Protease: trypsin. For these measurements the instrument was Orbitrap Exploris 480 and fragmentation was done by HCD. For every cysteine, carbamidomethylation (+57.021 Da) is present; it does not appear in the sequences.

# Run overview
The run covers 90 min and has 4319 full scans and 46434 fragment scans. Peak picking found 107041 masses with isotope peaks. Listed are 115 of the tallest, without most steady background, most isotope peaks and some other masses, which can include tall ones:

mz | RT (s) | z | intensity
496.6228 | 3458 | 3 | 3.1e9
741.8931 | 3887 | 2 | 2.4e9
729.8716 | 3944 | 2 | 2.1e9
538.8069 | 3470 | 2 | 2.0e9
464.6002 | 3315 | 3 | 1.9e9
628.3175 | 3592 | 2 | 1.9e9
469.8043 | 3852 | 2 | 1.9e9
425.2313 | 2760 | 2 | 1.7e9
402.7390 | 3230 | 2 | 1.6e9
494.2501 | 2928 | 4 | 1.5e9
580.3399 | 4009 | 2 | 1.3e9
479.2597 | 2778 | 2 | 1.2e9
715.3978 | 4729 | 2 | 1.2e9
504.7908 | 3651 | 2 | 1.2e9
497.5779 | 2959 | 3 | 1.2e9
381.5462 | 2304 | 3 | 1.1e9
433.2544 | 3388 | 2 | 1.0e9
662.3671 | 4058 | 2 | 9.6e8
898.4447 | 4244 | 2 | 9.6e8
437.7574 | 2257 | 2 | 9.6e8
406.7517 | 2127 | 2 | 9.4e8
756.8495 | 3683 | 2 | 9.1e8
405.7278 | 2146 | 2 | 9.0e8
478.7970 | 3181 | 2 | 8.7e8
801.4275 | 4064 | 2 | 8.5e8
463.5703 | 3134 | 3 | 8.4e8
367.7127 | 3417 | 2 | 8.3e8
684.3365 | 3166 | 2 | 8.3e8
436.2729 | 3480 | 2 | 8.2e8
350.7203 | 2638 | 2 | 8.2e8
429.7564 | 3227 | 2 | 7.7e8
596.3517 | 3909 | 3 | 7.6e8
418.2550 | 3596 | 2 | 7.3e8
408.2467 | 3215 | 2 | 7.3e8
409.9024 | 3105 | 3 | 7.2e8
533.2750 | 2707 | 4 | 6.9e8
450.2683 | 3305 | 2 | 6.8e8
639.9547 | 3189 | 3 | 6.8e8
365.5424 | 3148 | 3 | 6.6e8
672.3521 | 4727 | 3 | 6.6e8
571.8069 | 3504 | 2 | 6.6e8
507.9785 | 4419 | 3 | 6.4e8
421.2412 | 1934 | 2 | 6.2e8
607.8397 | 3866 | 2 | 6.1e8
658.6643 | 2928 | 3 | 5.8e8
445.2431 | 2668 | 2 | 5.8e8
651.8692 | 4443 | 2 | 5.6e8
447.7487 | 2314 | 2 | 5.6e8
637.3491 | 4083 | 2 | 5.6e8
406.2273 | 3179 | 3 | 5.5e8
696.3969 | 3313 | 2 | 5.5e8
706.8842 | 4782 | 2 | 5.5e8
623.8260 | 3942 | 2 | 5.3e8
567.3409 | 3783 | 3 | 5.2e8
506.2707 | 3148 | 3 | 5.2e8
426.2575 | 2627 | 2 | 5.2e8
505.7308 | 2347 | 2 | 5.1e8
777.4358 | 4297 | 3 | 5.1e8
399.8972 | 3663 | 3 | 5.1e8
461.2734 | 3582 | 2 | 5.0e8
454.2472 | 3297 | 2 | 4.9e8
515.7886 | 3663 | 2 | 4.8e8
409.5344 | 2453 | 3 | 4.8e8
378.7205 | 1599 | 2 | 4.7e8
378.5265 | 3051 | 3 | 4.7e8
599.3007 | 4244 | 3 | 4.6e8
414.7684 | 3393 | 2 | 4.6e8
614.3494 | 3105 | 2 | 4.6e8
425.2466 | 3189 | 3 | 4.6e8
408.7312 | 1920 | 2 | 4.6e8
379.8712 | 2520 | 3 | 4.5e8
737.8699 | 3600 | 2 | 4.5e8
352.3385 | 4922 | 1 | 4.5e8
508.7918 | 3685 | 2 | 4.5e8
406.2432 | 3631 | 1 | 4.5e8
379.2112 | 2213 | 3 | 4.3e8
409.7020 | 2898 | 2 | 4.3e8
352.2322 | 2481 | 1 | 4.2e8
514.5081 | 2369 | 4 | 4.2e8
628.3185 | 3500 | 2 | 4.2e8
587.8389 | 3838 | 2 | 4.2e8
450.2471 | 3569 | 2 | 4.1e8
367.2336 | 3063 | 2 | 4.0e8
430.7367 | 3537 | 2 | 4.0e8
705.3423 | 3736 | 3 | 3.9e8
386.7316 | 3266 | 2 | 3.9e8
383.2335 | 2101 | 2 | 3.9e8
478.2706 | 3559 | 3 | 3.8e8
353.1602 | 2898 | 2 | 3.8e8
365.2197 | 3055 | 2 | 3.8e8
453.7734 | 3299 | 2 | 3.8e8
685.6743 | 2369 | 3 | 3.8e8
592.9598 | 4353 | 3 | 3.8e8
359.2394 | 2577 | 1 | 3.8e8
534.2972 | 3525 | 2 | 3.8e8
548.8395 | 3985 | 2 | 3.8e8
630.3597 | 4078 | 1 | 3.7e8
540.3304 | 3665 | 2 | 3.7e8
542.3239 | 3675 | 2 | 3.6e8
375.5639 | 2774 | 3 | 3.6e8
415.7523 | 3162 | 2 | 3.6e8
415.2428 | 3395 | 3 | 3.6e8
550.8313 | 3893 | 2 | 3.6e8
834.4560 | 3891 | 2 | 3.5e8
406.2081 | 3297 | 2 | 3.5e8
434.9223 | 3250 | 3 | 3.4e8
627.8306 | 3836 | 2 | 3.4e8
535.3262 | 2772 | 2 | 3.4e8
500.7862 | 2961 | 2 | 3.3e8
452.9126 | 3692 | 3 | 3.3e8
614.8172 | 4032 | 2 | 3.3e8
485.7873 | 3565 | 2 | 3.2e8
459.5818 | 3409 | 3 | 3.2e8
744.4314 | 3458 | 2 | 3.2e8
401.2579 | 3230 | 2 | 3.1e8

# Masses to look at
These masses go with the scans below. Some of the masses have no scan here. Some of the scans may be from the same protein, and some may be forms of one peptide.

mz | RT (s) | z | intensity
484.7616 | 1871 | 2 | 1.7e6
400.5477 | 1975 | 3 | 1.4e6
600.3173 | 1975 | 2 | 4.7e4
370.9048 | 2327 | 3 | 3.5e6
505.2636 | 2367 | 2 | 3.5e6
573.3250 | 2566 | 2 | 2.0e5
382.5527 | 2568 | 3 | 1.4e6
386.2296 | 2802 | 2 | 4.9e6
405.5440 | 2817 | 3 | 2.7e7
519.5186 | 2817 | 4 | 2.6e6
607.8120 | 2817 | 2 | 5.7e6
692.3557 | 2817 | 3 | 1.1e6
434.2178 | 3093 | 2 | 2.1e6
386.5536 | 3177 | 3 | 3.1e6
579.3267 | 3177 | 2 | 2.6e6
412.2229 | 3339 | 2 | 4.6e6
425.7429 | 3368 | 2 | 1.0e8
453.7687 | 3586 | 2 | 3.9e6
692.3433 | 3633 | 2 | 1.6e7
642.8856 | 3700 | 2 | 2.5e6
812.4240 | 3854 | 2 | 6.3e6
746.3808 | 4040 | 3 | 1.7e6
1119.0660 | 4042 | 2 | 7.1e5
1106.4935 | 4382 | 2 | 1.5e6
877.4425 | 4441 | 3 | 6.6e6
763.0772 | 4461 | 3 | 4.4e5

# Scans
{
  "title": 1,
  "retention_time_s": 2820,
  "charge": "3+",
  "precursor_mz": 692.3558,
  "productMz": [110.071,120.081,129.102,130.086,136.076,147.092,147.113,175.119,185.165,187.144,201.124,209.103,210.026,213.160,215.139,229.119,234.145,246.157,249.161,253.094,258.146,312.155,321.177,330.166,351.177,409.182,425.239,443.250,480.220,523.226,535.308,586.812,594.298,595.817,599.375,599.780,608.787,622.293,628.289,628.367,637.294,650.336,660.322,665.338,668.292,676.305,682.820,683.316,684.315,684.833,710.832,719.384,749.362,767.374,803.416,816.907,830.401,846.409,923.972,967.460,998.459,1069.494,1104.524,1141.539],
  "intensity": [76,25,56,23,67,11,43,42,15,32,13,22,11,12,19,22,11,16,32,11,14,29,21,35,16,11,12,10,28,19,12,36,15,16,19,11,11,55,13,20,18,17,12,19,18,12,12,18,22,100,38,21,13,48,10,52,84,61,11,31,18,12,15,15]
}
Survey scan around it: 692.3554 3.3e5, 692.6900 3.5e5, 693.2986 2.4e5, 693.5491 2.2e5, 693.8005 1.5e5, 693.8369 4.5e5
Proposed peptide: IDTIVISTQHHPEATQER
Confidence: high, 99%
Alternative assignments: -
Peak identities: 110.071 [imm. H] | 175.119 [y1] | 201.124 [a2] | 229.119 [b2] | 312.155 [b3-18] | 330.166 [b3] | 425.239 [b4-18] | 443.250 [b4] | 710.832 [y12^2+] | 767.374 [y13^2+] | 816.907 [y14^2+] | 830.401 [y7] | 923.972 [y16^2+] | 967.460 [y8] | 1104.524 [y9]

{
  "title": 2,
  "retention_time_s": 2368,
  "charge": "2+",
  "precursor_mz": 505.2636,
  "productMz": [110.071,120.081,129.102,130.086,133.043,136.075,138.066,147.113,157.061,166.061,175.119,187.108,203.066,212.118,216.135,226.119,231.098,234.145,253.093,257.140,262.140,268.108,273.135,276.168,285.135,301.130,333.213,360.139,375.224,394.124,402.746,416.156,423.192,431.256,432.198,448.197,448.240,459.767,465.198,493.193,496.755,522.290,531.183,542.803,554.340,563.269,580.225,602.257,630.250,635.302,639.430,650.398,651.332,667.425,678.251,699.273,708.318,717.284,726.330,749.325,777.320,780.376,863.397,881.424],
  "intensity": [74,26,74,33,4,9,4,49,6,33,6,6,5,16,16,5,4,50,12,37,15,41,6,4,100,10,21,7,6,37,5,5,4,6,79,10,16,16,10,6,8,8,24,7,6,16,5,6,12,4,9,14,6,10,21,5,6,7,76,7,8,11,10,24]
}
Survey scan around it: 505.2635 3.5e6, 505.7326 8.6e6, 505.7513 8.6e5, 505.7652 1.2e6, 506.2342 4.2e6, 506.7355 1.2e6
Proposed peptide: KTEEFLDK
Confidence: high, 99%
Alternative assignments: -
Peak identities: 120.081 [imm. F] | 129.102 [y1-18] | 130.086 [y1-17] | 147.113 [y1] | 262.140 [y2] | 375.224 [y3] | 496.755 [prec-17^2+] | 522.290 [y4] | 635.302 [b5] | 651.332 [y5] | 780.376 [y6] | 881.424 [y7]
Likely also present: FHYDDVSK, 2+, precursor 505.73. Ions: 234.145 [y2] | 285.135 [b2] | 333.213 [y3] | 448.197 [b3] | 448.240 [y4] | 563.269 [y5] | 678.251 [b5] | 726.330 [y6] | 777.320 [b6]

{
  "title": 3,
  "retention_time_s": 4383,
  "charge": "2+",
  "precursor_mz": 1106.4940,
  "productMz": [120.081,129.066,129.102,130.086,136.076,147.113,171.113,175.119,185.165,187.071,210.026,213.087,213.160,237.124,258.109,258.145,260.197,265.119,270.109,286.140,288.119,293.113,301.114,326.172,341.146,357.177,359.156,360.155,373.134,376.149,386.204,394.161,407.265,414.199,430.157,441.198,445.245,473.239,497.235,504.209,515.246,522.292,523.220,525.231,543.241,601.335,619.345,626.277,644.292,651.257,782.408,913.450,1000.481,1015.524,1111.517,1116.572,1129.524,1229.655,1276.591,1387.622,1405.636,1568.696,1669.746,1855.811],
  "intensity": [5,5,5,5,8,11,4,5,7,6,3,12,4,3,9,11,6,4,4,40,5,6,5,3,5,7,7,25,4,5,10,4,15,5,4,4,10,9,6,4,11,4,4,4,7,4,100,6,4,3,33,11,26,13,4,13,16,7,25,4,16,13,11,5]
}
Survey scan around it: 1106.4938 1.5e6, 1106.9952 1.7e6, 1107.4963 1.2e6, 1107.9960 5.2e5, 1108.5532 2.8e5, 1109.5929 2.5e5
Proposed peptide: DGIAGETYEFESMYPDFIK
Confidence: high, 99%
Alternative assignments: -
Peak identities: 120.081 [imm. F] | 129.066 [internal AG] | 129.102 [y1-18] | 130.086 [y1-17] | 136.076 [imm. Y] | 147.113 [y1] | 171.113 [internal GI] | 187.071 [internal GE] | 213.087 [internal PD] | 237.124 [internal TY-28] | 258.109 [internal AGE] | 258.145 [a3] | 260.197 [y2] | 265.119 [internal TY] | 270.109 [internal GET-18] | 286.140 [b3] | 288.119 [internal GET] | 293.113 [internal YE] | 357.177 [b4] | 359.156 [internal AGET] | 360.155 [internal PDF] | 376.149 [internal YPD] | 386.204 [a5] | 394.161 [internal ETY] | 407.265 [y3] | 414.199 [b5] | 473.239 [internal PDFI] | 515.246 [a6] | 522.292 [y4] | 523.220 [internal YPDF] | 525.231 [b6-18] | 543.241 [b6] | 601.335 [y5-18] | 619.345 [y5] | 626.277 [b7-18] | 644.292 [b7] | 782.408 [y6] | 913.450 [y7] | 1000.481 [y8] | 1111.517 [y9-18] | 1129.524 [y9] | 1276.591 [y10] | 1387.622 [y11-18] | 1405.636 [y11] | 1568.696 [y12] | 1669.746 [y13] | 1855.811 [y15]

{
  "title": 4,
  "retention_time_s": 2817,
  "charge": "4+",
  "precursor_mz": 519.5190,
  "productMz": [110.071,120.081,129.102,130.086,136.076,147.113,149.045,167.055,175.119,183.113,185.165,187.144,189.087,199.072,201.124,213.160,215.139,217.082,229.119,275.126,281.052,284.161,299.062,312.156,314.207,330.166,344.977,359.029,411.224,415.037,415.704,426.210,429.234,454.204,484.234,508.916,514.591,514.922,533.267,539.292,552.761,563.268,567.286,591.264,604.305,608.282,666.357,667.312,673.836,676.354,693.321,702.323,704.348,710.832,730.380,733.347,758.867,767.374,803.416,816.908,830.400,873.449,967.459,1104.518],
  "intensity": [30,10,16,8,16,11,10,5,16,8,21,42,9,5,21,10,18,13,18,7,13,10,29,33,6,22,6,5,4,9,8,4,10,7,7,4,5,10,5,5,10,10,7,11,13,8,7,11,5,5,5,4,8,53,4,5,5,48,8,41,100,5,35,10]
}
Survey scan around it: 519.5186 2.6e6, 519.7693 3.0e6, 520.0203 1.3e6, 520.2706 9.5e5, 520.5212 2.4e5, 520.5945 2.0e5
Same neutral mass as scan 1, at another charge and at about the same time. Recurring here: that scan's b3, y1, y7, y8, y9, y12^2+, y13^2+ and y14^2+.
Proposed peptide: IDTIVISTQHHPEATQER
Confidence: high, 99%
Alternative assignments: -
Peak identities: 110.071 [imm. H] | 175.119 [y1] | 185.165 [internal IV-28] | 187.144 [internal TI-28] | 189.087 [internal ST] | 199.072 [internal DT-18] | 201.124 [a2] | 213.160 [internal IV] | 215.139 [internal TI] | 217.082 [internal DT] | 229.119 [b2] | 275.126 [internal HH] | 312.156 [b3-18] | 314.207 [internal TIV] | 330.166 [b3] | 415.704 [y7^2+] | 429.234 [internal DTIV] | 454.204 [internal STQH] | 484.234 [y8^2+] | 533.267 [y4] | 552.761 [y9^2+] | 604.305 [y5] | 608.282 [y10-17^2+] | 667.312 [y11^2+] | 702.323 [y12-17^2+] | 710.832 [y12^2+] | 733.347 [y6] | 758.867 [y13-17^2+] | 767.374 [y13^2+] | 816.908 [y14^2+] | 830.400 [y7] | 873.449 [y15^2+] | 967.459 [y8] | 1104.518 [y9]

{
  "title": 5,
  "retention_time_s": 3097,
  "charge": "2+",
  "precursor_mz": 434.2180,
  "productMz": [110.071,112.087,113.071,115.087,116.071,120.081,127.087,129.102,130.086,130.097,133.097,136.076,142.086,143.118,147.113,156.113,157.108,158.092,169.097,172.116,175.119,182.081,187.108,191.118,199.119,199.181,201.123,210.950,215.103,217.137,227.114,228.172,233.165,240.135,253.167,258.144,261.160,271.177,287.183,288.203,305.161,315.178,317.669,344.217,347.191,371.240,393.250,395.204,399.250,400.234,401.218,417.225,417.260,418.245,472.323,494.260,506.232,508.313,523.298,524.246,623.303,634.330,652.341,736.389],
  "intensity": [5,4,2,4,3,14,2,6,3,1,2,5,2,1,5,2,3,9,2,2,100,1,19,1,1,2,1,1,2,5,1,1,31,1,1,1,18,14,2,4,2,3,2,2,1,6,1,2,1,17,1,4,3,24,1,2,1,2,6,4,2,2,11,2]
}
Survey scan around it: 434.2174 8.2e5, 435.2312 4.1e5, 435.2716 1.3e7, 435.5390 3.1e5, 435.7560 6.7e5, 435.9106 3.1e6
Proposed peptide: MLEFAEK
Confidence: fairly high, 90%
Alternative assignments: -
Peak identities: 120.081 [imm. F] | 129.102 [y1-18] | 130.086 [y1-17] | 147.113 [y1] | 217.137 [a2] | 258.144 [y2-18] | 347.191 [y3] | 494.260 [y4] | 623.303 [y5] | 736.389 [y6]

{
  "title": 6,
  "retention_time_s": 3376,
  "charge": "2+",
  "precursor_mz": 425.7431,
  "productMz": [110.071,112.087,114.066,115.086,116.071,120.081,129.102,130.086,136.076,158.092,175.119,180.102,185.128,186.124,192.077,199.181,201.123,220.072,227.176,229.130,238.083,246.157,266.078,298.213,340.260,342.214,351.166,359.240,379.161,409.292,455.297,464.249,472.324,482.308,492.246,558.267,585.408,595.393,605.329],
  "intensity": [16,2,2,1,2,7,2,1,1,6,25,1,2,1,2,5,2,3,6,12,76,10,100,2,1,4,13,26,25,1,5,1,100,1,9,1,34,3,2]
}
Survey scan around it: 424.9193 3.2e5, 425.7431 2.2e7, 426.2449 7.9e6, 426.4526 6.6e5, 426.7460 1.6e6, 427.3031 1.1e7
Proposed peptide: unidentified

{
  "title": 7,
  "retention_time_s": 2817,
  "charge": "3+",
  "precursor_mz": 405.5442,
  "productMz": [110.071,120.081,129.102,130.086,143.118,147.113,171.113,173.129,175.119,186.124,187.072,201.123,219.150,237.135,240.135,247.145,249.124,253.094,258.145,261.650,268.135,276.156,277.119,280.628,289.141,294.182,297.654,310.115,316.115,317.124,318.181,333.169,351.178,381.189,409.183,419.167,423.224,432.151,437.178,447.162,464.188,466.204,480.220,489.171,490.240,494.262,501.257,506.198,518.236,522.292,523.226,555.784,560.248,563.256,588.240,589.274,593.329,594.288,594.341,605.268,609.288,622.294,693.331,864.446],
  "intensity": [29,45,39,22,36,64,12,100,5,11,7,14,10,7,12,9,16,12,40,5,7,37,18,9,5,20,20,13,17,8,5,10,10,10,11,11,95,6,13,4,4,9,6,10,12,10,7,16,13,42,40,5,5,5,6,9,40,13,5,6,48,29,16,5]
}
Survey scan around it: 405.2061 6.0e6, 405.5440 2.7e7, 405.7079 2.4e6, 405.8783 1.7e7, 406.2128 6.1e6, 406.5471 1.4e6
Proposed peptide: NVHDGVAVFEK
Confidence: high, 99%
Alternative assignments: -
Peak identities: 110.071 [imm. H] | 120.081 [imm. F] | 129.102 [y1-18] | 130.086 [y1-17] | 143.118 [internal VA-28] | 147.113 [y1] | 171.113 [internal VA] | 186.124 [a2] | 219.150 [internal VF-28] | 237.135 [internal VH] | 247.145 [internal VF] | 249.124 [internal FE-28] | 253.094 [internal HD] | 258.145 [y2-18] | 261.650 [y4^2+] | 276.156 [y2] | 277.119 [internal FE] | 310.115 [internal HDG] | 318.181 [internal AVF] | 333.169 [b3-18] | 351.178 [b3] | 409.183 [internal VHDG] | 423.224 [y3] | 466.204 [b4] | 501.257 [y9^2+] | 506.198 [b5-17] | 522.292 [y4] | 523.226 [b5] | 593.329 [y5] | 605.268 [b6-17] | 622.294 [b6] | 693.331 [b7] | 864.446 [y8]

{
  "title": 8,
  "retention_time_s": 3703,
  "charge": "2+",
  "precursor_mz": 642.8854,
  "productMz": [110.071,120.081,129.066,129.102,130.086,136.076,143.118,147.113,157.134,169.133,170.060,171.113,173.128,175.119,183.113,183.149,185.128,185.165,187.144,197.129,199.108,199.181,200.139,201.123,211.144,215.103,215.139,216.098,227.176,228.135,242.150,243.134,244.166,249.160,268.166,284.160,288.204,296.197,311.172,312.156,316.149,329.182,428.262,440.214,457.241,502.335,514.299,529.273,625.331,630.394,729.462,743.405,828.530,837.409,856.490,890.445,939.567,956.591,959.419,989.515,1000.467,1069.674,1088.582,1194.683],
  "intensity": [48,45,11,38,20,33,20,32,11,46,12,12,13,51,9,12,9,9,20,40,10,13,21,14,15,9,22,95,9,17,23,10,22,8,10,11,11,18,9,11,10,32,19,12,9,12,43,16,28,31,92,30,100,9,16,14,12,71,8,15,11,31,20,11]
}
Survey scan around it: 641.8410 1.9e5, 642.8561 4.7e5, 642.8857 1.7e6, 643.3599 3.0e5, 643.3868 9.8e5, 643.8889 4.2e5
Proposed peptide: TNLQVVQTIIR
Confidence: high, 99%
Alternative assignments: -
Peak identities: 175.119 [y1] | 216.098 [b2] | 288.204 [y2] | 311.172 [b3-18] | 312.156 [b3-17] | 329.182 [b3] | 440.214 [b4-17] | 457.241 [b4] | 502.335 [y4] | 630.394 [y5] | 729.462 [y6] | 828.530 [y7] | 939.567 [y8-17] | 956.591 [y8] | 1069.674 [y9]

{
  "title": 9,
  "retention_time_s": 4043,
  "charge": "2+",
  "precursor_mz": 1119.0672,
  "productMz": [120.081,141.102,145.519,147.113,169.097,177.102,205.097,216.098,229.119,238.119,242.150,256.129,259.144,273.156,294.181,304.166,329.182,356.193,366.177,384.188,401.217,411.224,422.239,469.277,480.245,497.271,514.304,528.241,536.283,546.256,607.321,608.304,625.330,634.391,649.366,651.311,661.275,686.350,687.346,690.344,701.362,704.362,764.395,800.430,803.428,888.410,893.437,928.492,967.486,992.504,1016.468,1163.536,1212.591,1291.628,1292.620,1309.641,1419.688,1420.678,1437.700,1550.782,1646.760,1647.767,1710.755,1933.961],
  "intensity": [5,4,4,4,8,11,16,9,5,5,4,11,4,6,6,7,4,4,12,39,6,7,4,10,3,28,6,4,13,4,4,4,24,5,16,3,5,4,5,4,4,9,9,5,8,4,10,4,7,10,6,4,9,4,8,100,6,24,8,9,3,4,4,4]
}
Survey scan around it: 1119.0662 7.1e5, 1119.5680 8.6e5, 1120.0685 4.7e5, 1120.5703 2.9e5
Proposed peptide: GFVPASQIQPGYVEDLNQFK
Confidence: high, 99%
Alternative assignments: -
Peak identities: 120.081 [imm. F] | 141.102 [internal PA-28] | 147.113 [y1] | 169.097 [internal PA] | 177.102 [a2] | 205.097 [b2] | 216.098 [internal SQ] | 229.119 [internal VE] | 238.119 [internal PAS-18] | 242.150 [internal QI] | 256.129 [internal PAS] | 294.181 [y2] | 304.166 [b3] | 329.182 [internal SQI] | 356.193 [internal LNQ] | 384.188 [internal PASQ] | 401.217 [b4] | 422.239 [y3] | 497.271 [internal PASQI] | 536.283 [y4] | 546.256 [internal PGYVE] | 625.330 [internal PASQIQ] | 649.366 [y5] | 687.346 [b7] | 764.395 [y6] | 800.430 [b8] | 893.437 [y7] | 928.492 [b9] | 967.486 [y17^2+] | 992.504 [y8] | 1212.591 [y10] | 1291.628 [y11-18] | 1292.620 [y11-17] | 1309.641 [y11] | 1419.688 [y12-18] | 1420.678 [y12-17] | 1437.700 [y12] | 1550.782 [y13] | 1933.961 [y17]

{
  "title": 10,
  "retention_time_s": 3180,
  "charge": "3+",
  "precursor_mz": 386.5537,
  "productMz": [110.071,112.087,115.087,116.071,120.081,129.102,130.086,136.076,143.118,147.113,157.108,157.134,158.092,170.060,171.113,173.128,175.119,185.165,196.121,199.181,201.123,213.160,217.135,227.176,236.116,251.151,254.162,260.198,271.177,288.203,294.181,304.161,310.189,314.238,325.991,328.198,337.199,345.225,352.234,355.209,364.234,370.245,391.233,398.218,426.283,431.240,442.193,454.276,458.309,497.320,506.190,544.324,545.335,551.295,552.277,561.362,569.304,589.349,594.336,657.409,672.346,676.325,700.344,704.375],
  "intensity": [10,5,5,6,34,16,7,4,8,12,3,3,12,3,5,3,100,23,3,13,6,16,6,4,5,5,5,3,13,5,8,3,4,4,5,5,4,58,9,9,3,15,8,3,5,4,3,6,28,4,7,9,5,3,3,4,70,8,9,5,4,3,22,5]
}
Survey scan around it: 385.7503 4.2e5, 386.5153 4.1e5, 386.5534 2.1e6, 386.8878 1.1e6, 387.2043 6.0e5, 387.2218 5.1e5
Proposed peptide: RPTVDMIGLR
Confidence: high, 99%
Alternative assignments: -
Peak identities: 112.087 [imm. R-17] | 143.118 [internal IG-28] | 157.108 [y1-18] | 158.092 [y1-17] | 171.113 [internal IG] | 173.128 [internal TV-28] | 175.119 [y1] | 201.123 [internal TV] | 254.162 [b2] | 271.177 [y2-17] | 288.203 [y2] | 328.198 [y3-17] | 337.199 [b3-18] | 345.225 [y3] | 355.209 [b3] | 426.283 [a4] | 454.276 [b4] | 458.309 [y4] | 551.295 [b5-18] | 552.277 [b5-17] | 569.304 [b5] | 589.349 [y5] | 672.346 [a6] | 700.344 [b6] | 704.375 [y6]

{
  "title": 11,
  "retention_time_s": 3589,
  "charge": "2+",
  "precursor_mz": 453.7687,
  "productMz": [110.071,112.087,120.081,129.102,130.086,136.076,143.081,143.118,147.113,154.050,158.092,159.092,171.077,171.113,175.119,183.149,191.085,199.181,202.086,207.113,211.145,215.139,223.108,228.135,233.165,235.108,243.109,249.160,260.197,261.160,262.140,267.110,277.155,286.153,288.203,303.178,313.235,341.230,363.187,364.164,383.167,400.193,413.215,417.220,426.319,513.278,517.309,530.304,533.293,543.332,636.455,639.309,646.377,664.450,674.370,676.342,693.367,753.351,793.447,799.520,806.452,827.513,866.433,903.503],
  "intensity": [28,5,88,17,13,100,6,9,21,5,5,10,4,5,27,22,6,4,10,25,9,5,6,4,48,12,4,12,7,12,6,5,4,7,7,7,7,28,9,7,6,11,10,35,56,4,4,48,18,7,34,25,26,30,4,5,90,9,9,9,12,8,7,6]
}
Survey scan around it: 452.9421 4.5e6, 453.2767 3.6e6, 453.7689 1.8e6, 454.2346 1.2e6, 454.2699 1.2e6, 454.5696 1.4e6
Proposed peptide: LFIGLTDK
Confidence: high, 99%
Alternative assignments: -
Peak identities: 120.081 [imm. F] | 129.102 [y1-18] | 130.086 [y1-17] | 147.113 [y1] | 233.165 [a2] | 261.160 [b2] | 262.140 [y2] | 363.187 [y3] | 533.293 [y5] | 646.377 [y6] | 793.447 [y7]
Likely also present: RLAIPIYLNQR, 3+, precursor 452.94. Ions: 175.119 [y1] | 303.178 [y2] | 341.230 [b3] | 417.220 [y3] | 530.304 [y4] | 664.450 [b6] | 693.367 [y5] | 806.452 [y6] | 827.513 [b7] | 903.503 [y7]

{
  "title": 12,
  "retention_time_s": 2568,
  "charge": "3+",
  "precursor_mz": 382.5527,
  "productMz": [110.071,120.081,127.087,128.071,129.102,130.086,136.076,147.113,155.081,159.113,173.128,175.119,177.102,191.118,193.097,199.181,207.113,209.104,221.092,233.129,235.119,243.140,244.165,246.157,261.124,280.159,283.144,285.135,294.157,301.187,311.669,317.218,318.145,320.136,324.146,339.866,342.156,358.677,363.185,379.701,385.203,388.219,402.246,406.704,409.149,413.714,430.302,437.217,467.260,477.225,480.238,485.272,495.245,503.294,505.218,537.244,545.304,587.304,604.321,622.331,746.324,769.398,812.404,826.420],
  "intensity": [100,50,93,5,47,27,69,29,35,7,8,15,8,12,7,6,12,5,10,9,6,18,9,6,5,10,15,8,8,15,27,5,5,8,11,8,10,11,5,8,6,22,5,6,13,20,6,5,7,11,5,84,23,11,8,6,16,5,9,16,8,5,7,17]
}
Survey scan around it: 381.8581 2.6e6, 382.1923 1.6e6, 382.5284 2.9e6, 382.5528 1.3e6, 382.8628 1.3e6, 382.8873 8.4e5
Proposed peptide: GAHALHELGIK
Confidence: fairly high, 90%
Alternative assignments: -
Peak identities: 110.071 [imm. H] | 129.102 [y1-18] | 130.086 [y1-17] | 147.113 [y1] | 159.113 [y3^2+] | 294.157 [b6^2+] | 317.218 [y3] | 339.866 [y9^3+] | 358.677 [b7^2+] | 430.302 [y4] | 587.304 [b6]

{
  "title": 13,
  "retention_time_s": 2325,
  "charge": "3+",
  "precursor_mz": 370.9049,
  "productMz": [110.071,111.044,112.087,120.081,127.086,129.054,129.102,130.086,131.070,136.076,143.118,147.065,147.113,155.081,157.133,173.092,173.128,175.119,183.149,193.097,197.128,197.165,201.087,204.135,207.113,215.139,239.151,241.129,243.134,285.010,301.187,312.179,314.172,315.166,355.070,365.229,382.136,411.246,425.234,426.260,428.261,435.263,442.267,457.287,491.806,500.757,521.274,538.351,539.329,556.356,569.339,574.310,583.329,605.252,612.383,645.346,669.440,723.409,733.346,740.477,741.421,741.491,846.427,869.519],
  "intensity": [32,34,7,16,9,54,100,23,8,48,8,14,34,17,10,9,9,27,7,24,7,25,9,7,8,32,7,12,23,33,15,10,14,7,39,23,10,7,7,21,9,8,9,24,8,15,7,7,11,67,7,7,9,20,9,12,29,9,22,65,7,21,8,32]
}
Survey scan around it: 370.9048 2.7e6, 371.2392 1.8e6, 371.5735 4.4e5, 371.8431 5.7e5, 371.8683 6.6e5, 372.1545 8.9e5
Proposed peptide: KIEAIVRPGK
Confidence: high, 99%
Alternative assignments: -
Peak identities: 112.087 [imm. R-17] | 129.102 [y1-18] | 130.086 [y1-17] | 147.113 [y1] | 204.135 [y2] | 301.187 [y3] | 314.172 [internal IEA] | 365.229 [prec-17^3+] | 426.260 [y8-18^2+] | 435.263 [y8^2+] | 442.267 [b4] | 457.287 [y4] | 491.806 [y9^2+] | 539.329 [y5-17] | 556.356 [y5] | 669.440 [y6] | 740.477 [y7] | 869.519 [y8]

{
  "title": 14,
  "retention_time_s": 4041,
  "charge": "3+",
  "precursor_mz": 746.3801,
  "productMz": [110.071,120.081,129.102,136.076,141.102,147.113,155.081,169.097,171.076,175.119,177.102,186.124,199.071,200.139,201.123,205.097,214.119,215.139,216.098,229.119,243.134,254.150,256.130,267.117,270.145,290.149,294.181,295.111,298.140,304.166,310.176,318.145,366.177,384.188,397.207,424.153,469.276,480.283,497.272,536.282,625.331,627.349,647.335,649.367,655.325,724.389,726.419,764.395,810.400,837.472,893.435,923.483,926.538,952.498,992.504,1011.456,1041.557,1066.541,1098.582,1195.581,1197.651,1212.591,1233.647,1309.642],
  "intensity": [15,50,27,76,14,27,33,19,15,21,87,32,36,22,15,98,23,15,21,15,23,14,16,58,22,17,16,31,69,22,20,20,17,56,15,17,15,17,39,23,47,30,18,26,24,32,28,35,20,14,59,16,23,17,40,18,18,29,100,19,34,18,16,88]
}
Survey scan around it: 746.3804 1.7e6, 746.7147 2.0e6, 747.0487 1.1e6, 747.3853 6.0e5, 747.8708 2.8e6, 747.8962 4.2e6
The same neutral mass as scan 9, at another charge and at about the same time. Recurring here: scan 9's y2, y4, y5, y6, y7, y8, y10 and y11.
Proposed peptide: GFVPASQIQPGYVEDLNQFK
Confidence: high, 99%
Alternative assignments: -
Peak identities: 120.081 [imm. F] | 129.102 [y1-18] | 136.076 [imm. Y] | 147.113 [y1] | 177.102 [a2] | 205.097 [b2] | 256.130 [internal PAS] | 294.181 [y2] | 304.166 [b3] | 318.145 [internal PGY] | 384.188 [internal PASQ] | 497.272 [internal PASQI] | 536.282 [y4] | 625.331 [internal PASQIQ] | 649.367 [y5] | 655.325 [y11^2+] | 764.395 [y6] | 893.435 [y7] | 992.504 [y8] | 1212.591 [y10] | 1309.642 [y11]

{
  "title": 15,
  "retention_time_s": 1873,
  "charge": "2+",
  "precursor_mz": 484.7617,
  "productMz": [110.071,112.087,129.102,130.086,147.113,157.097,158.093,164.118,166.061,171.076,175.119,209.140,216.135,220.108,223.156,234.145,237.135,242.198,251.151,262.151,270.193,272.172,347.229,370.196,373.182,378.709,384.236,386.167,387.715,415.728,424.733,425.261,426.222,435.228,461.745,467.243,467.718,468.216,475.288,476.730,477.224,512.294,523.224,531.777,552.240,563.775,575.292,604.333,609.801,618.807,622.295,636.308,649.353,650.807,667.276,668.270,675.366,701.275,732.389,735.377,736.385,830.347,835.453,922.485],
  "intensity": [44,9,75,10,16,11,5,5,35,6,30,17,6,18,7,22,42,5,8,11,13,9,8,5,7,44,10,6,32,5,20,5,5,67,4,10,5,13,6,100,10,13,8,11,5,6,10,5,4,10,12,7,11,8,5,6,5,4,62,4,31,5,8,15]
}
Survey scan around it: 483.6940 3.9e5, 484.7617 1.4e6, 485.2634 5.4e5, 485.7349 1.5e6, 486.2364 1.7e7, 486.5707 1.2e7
Proposed peptide: VHGAEGALSK
Confidence: high, 99%
Alternative assignments: -
Peak identities: 110.071 [imm. H] | 129.102 [y1-18] | 130.086 [y1-17] | 147.113 [y1] | 209.140 [a2] | 216.135 [y2-18] | 234.145 [y2] | 237.135 [b2] | 347.229 [y3] | 426.222 [y9-18^2+] | 435.228 [y9^2+] | 475.288 [y5] | 604.333 [y6] | 622.295 [b7] | 675.366 [y7] | 732.389 [y8] | 735.377 [b8]

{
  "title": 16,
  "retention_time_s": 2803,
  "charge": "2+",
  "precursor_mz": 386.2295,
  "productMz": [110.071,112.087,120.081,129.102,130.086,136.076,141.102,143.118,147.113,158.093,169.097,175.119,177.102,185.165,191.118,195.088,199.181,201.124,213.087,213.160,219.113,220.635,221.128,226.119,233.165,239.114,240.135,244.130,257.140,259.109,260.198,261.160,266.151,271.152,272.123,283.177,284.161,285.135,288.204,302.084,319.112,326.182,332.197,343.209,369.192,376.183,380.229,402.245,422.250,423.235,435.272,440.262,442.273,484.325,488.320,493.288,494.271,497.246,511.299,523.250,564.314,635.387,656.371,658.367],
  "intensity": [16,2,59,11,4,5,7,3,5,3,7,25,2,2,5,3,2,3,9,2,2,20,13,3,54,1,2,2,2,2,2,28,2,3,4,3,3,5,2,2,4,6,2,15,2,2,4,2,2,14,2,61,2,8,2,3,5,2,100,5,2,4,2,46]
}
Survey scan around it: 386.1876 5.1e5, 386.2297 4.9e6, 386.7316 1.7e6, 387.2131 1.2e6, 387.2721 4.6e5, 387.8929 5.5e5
Proposed peptide: IFAPPAR
Confidence: high, 98%
Alternative assignments: -
Peak identities: 112.087 [imm. R-17] | 120.081 [imm. F] | 141.102 [internal AP-28] | 158.093 [y1-17] | 169.097 [internal AP] | 175.119 [y1] | 191.118 [internal FA-28] | 219.113 [internal FA] | 220.635 [y4^2+] | 233.165 [a2] | 261.160 [b2] | 266.151 [internal APP] | 326.182 [y3-17] | 332.197 [b3] | 343.209 [y3] | 422.250 [y4-18] | 423.235 [y4-17] | 440.262 [y4] | 494.271 [y5-17] | 511.299 [y5] | 658.367 [y6]

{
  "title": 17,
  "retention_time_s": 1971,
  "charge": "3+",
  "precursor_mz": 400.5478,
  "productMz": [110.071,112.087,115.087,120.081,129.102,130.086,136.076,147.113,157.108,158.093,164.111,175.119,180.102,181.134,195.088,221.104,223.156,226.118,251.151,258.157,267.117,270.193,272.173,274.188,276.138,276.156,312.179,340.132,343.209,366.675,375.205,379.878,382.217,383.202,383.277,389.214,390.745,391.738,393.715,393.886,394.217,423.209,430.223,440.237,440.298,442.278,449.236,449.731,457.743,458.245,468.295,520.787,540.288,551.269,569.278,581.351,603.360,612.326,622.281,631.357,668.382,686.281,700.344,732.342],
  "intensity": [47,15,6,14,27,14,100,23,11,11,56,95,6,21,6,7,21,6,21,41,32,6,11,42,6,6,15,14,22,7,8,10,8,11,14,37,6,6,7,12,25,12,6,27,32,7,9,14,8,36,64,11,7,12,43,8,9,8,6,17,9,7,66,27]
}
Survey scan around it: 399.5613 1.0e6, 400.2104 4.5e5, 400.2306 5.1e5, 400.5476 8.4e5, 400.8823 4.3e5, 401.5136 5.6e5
Proposed peptide: RTPLYEQHR
Confidence: high, 99%
Alternative assignments: -
Peak identities: 110.071 [imm. H] | 112.087 [imm. R-17] | 136.076 [imm. Y] | 157.108 [y1-18] | 158.093 [y1-17] | 175.119 [y1] | 258.157 [b2] | 276.138 [y4-18^2+] | 312.179 [y2] | 366.675 [y5^2+] | 440.237 [y3] | 440.298 [a4] | 468.295 [b4] | 551.269 [y4-18] | 569.278 [y4] | 603.360 [a5] | 631.357 [b5] | 732.342 [y5]

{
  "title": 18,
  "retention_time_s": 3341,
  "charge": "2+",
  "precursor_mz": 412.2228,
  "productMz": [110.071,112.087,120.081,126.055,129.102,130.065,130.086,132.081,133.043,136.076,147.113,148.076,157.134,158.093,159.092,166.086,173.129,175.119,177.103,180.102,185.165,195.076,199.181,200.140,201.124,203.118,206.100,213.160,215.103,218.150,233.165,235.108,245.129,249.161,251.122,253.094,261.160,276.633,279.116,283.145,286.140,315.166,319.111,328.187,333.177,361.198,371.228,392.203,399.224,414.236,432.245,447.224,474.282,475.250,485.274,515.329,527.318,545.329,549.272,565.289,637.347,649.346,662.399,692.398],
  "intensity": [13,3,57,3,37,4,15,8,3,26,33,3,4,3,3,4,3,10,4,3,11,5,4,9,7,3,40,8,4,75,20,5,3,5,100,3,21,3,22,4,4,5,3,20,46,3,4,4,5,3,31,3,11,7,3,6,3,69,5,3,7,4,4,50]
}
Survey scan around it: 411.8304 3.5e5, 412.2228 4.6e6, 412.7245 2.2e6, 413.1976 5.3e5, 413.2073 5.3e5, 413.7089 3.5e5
Proposed peptide: MFIDVAK
Confidence: medium, 70%
Alternative assignments: MFIVDAK, very low, 5%
The peaks leave doubt about the order of one residue pair.
Peak identities under the best match: 120.081 [imm. F] | 129.102 [y1-18] | 130.086 [y1-17] | 147.113 [y1] | 200.140 [y2-18] | 201.124 [y2-17] | 215.103 [internal DV] | 218.150 [y2] | 233.165 [internal FI-28] | 251.122 [a2] | 261.160 [internal FI] | 279.116 [b2] | 286.140 [internal DVA] | 328.187 [internal IDV] | 392.203 [b3] | 399.224 [internal IDVA] | 414.236 [y4-18] | 432.245 [y4] | 527.318 [y5-18] | 545.329 [y5] | 692.398 [y6]

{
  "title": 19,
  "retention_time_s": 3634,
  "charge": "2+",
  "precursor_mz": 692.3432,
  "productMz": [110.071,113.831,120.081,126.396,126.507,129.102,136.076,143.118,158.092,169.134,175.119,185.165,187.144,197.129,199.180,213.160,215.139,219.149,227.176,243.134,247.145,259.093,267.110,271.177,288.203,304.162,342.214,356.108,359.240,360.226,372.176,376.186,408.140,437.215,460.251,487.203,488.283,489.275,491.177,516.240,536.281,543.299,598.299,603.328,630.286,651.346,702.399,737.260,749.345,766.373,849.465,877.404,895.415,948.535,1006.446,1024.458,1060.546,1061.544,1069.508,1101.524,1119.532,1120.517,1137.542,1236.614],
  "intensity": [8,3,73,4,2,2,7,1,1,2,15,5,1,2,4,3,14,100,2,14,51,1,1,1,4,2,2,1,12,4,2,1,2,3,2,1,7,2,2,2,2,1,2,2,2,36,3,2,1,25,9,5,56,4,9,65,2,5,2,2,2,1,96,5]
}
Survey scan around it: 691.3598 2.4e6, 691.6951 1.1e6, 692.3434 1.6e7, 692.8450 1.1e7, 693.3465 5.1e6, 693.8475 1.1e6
Proposed peptide: FVLEEDYEAIR
Confidence: high, 99%
Alternative assignments: -
Peak identities: 120.081 [imm. F] | 136.076 [imm. Y] | 158.092 [y1-17] | 175.119 [y1] | 185.165 [internal VL-28] | 213.160 [internal VL] | 215.139 [internal LE-28] | 219.149 [a2] | 243.134 [internal LE] | 247.145 [b2] | 259.093 [internal EE] | 271.177 [y2-17] | 288.203 [y2] | 342.214 [b3-18] | 359.240 [y3] | 360.226 [b3] | 372.176 [internal LEE] | 408.140 [internal EDY] | 487.203 [internal LEED] | 488.283 [y4] | 489.275 [b4] | 651.346 [y5] | 749.345 [y6-17] | 766.373 [y6] | 877.404 [y7-18] | 895.415 [y7] | 1006.446 [y8-18] | 1024.458 [y8] | 1119.532 [y9-18] | 1120.517 [y9-17] | 1137.542 [y9] | 1236.614 [y10]

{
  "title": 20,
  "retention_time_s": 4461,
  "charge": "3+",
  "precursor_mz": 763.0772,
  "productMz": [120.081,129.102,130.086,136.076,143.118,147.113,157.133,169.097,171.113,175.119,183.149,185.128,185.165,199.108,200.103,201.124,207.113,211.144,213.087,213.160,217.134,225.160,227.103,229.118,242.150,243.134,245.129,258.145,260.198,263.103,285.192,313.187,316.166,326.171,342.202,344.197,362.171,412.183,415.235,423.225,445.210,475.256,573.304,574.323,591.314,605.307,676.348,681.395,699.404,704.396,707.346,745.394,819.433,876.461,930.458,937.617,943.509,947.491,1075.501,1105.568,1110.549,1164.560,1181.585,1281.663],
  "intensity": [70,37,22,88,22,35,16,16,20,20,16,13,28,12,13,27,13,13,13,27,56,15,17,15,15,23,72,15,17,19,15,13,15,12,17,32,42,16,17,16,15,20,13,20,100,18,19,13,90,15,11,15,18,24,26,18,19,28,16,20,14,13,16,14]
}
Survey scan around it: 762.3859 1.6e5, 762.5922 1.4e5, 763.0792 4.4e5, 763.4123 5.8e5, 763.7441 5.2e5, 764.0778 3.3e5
Proposed peptide: FDVIVVGGGPAGLSAAISAAQAGMK
Confidence: fairly high, 90%
Alternative assignments: -
Peak identities: 120.081 [imm. F] | 129.102 [y1-18] | 130.086 [y1-17] | 147.113 [y1] | 242.150 [internal AGL] | 258.145 [internal GLS] | 263.103 [b2] | 313.187 [internal VVGG] | 362.171 [b3] | 475.256 [b4] | 574.323 [b5] | 605.307 [y6] | 676.348 [y7] | 876.461 [y9] | 947.491 [y10] | 1105.568 [y12]

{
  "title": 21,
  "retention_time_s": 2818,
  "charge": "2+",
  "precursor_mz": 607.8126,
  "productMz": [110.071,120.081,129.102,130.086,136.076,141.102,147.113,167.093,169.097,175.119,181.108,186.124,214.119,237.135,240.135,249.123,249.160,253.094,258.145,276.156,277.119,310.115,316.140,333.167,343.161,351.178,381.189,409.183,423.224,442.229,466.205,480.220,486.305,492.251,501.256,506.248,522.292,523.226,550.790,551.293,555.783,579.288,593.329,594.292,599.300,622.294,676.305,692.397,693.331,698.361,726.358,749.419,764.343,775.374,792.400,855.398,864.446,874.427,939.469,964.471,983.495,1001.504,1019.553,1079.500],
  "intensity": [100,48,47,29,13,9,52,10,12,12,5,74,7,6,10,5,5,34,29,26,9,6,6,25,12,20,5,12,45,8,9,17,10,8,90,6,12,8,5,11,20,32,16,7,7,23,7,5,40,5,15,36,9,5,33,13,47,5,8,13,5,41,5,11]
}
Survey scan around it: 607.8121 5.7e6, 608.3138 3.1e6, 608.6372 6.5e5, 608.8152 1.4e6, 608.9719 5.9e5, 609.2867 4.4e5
The same neutral mass as scan 7, at another charge and at about the same time. The peaks in common include scan 7's b7, y1, y2, y3, y4, y5, y8 and y9^2+.
Proposed peptide: NVHDGVAVFEK
Confidence: high, 99%
Alternative assignments: -
Peak identities: 110.071 [imm. H] | 120.081 [imm. F] | 129.102 [y1-18] | 130.086 [y1-17] | 147.113 [y1] | 186.124 [a2] | 214.119 [b2] | 237.135 [internal VH] | 249.123 [internal FE-28] | 253.094 [internal HD] | 258.145 [y2-18] | 276.156 [y2] | 277.119 [internal FE] | 310.115 [internal HDG] | 333.167 [b3-18] | 343.161 [internal DGVA] | 351.178 [b3] | 409.183 [internal VHDG] | 423.224 [y3] | 466.205 [b4] | 492.251 [y9-18^2+] | 501.256 [y9^2+] | 522.292 [y4] | 523.226 [b5] | 550.790 [y10^2+] | 593.329 [y5] | 599.300 [prec-17^2+] | 622.294 [b6] | 676.305 [b7-17] | 692.397 [y6] | 693.331 [b7] | 749.419 [y7] | 775.374 [b8-17] | 792.400 [b8] | 864.446 [y8] | 939.469 [b9] | 983.495 [y9-18] | 1001.504 [y9]

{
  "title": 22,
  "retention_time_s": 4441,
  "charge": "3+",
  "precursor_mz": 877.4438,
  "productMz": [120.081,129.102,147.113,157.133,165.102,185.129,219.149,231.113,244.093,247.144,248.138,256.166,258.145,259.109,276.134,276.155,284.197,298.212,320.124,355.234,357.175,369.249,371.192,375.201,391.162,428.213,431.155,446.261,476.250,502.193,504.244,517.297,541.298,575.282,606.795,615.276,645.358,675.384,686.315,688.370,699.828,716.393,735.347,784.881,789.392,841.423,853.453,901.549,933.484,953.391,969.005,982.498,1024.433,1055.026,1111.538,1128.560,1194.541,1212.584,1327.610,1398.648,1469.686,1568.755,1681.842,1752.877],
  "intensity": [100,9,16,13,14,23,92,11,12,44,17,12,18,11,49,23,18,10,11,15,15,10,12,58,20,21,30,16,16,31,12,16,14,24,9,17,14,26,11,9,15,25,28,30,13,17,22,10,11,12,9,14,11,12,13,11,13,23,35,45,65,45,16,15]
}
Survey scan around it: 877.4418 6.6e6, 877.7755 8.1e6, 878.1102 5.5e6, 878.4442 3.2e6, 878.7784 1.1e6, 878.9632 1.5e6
Proposed peptide: VFQFGDAIAIVAADTEEHAQAAVEK
Confidence: high, 99%
Alternative assignments: -
Peak identities: 120.081 [imm. F] | 129.102 [y1-18] | 147.113 [y1] | 157.133 [internal AI-28] | 185.129 [internal AI] | 219.149 [a2] | 244.093 [internal GDA] | 247.144 [b2] | 248.138 [internal FQ-28] | 256.166 [internal AIA] | 258.145 [y2-18] | 276.134 [internal FQ] | 276.155 [y2] | 284.197 [internal AIV] | 298.212 [internal IAI] | 320.124 [internal FGD] | 355.234 [internal AIVA] | 357.175 [internal GDAI] | 369.249 [internal AIAI] | 371.192 [internal DAIA] | 375.201 [b3] | 391.162 [internal FGDA] | 446.261 [y4] | 517.297 [y5] | 606.795 [y11^2+] | 645.358 [y6] | 699.828 [y13^2+] | 716.393 [y7] | 735.347 [y14^2+] | 784.881 [y15^2+] | 841.423 [y16^2+] | 853.453 [y8] | 933.484 [y18^2+] | 969.005 [y19^2+] | 982.498 [y9] | 1055.026 [y21^2+] | 1111.538 [y10] | 1128.560 [b22^2+] | 1212.584 [y11] | 1327.610 [y12] | 1398.648 [y13] | 1469.686 [y14] | 1568.755 [y15] | 1681.842 [y16] | 1752.877 [y17]

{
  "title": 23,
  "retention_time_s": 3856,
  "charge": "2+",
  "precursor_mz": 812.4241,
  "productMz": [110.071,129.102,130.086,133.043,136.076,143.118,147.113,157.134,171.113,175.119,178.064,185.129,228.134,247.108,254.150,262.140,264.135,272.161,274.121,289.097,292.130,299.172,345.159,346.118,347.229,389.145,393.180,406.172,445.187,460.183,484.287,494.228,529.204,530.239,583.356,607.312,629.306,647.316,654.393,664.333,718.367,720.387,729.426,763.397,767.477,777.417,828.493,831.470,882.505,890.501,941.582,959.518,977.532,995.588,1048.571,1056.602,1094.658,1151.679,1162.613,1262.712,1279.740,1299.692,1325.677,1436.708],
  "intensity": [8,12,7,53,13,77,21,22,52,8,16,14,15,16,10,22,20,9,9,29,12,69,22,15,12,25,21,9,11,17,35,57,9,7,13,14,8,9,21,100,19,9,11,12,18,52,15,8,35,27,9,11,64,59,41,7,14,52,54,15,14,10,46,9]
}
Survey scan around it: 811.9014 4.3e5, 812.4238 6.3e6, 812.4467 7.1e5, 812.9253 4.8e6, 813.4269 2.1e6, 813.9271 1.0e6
Proposed peptide: AVQYNASLIGLTMDK
Confidence: high, 99%
Alternative assignments: -
Peak identities: 129.102 [y1-18] | 130.086 [y1-17] | 136.076 [imm. Y] | 143.118 [a2] | 147.113 [y1] | 171.113 [b2] | 228.134 [internal VQ] | 254.150 [internal ASL-18] | 262.140 [y2] | 264.135 [internal QY-28] | 272.161 [internal ASL] | 292.130 [internal QY] | 299.172 [b3] | 393.180 [y3] | 406.172 [internal QYN] | 494.228 [y4] | 607.312 [y5] | 629.306 [b6-18] | 647.316 [b6] | 664.333 [y6] | 718.367 [y13-18^2+] | 777.417 [y7] | 890.501 [y8] | 959.518 [y9-18] | 977.532 [y9] | 1048.571 [y10] | 1162.613 [y11] | 1325.677 [y12] | 1436.708 [y13-17]

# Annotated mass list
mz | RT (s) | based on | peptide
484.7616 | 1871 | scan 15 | VHGAEGALSK
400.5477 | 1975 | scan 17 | RTPLYEQHR
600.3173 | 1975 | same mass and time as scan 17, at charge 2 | RTPLYEQHR
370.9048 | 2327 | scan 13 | KIEAIVRPGK
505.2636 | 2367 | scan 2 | KTEEFLDK
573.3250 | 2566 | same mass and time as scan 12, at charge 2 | GAHALHELGIK
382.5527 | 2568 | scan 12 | GAHALHELGIK
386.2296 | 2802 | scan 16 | IFAPPAR
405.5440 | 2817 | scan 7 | NVHDGVAVFEK
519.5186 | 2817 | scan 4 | IDTIVISTQHHPEATQER
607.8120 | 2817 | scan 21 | NVHDGVAVFEK
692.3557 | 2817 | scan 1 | IDTIVISTQHHPEATQER
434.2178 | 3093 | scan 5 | MLEFAEK
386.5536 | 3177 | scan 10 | RPTVDMIGLR
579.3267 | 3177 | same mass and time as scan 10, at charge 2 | RPTVDMIGLR
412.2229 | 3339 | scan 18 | MFIDVAK (uncertain)
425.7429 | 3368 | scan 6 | unknown
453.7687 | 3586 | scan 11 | LFIGLTDK
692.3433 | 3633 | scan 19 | FVLEEDYEAIR
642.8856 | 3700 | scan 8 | TNLQVVQTIIR
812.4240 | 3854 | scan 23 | AVQYNASLIGLTMDK
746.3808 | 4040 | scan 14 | GFVPASQIQPGYVEDLNQFK
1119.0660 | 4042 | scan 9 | GFVPASQIQPGYVEDLNQFK
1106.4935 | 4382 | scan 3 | DGIAGETYEFESMYPDFIK
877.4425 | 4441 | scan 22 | VFQFGDAIAIVAADTEEHAQAAVEK
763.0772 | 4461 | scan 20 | FDVIVVGGGPAGLSAAISAAQAGMK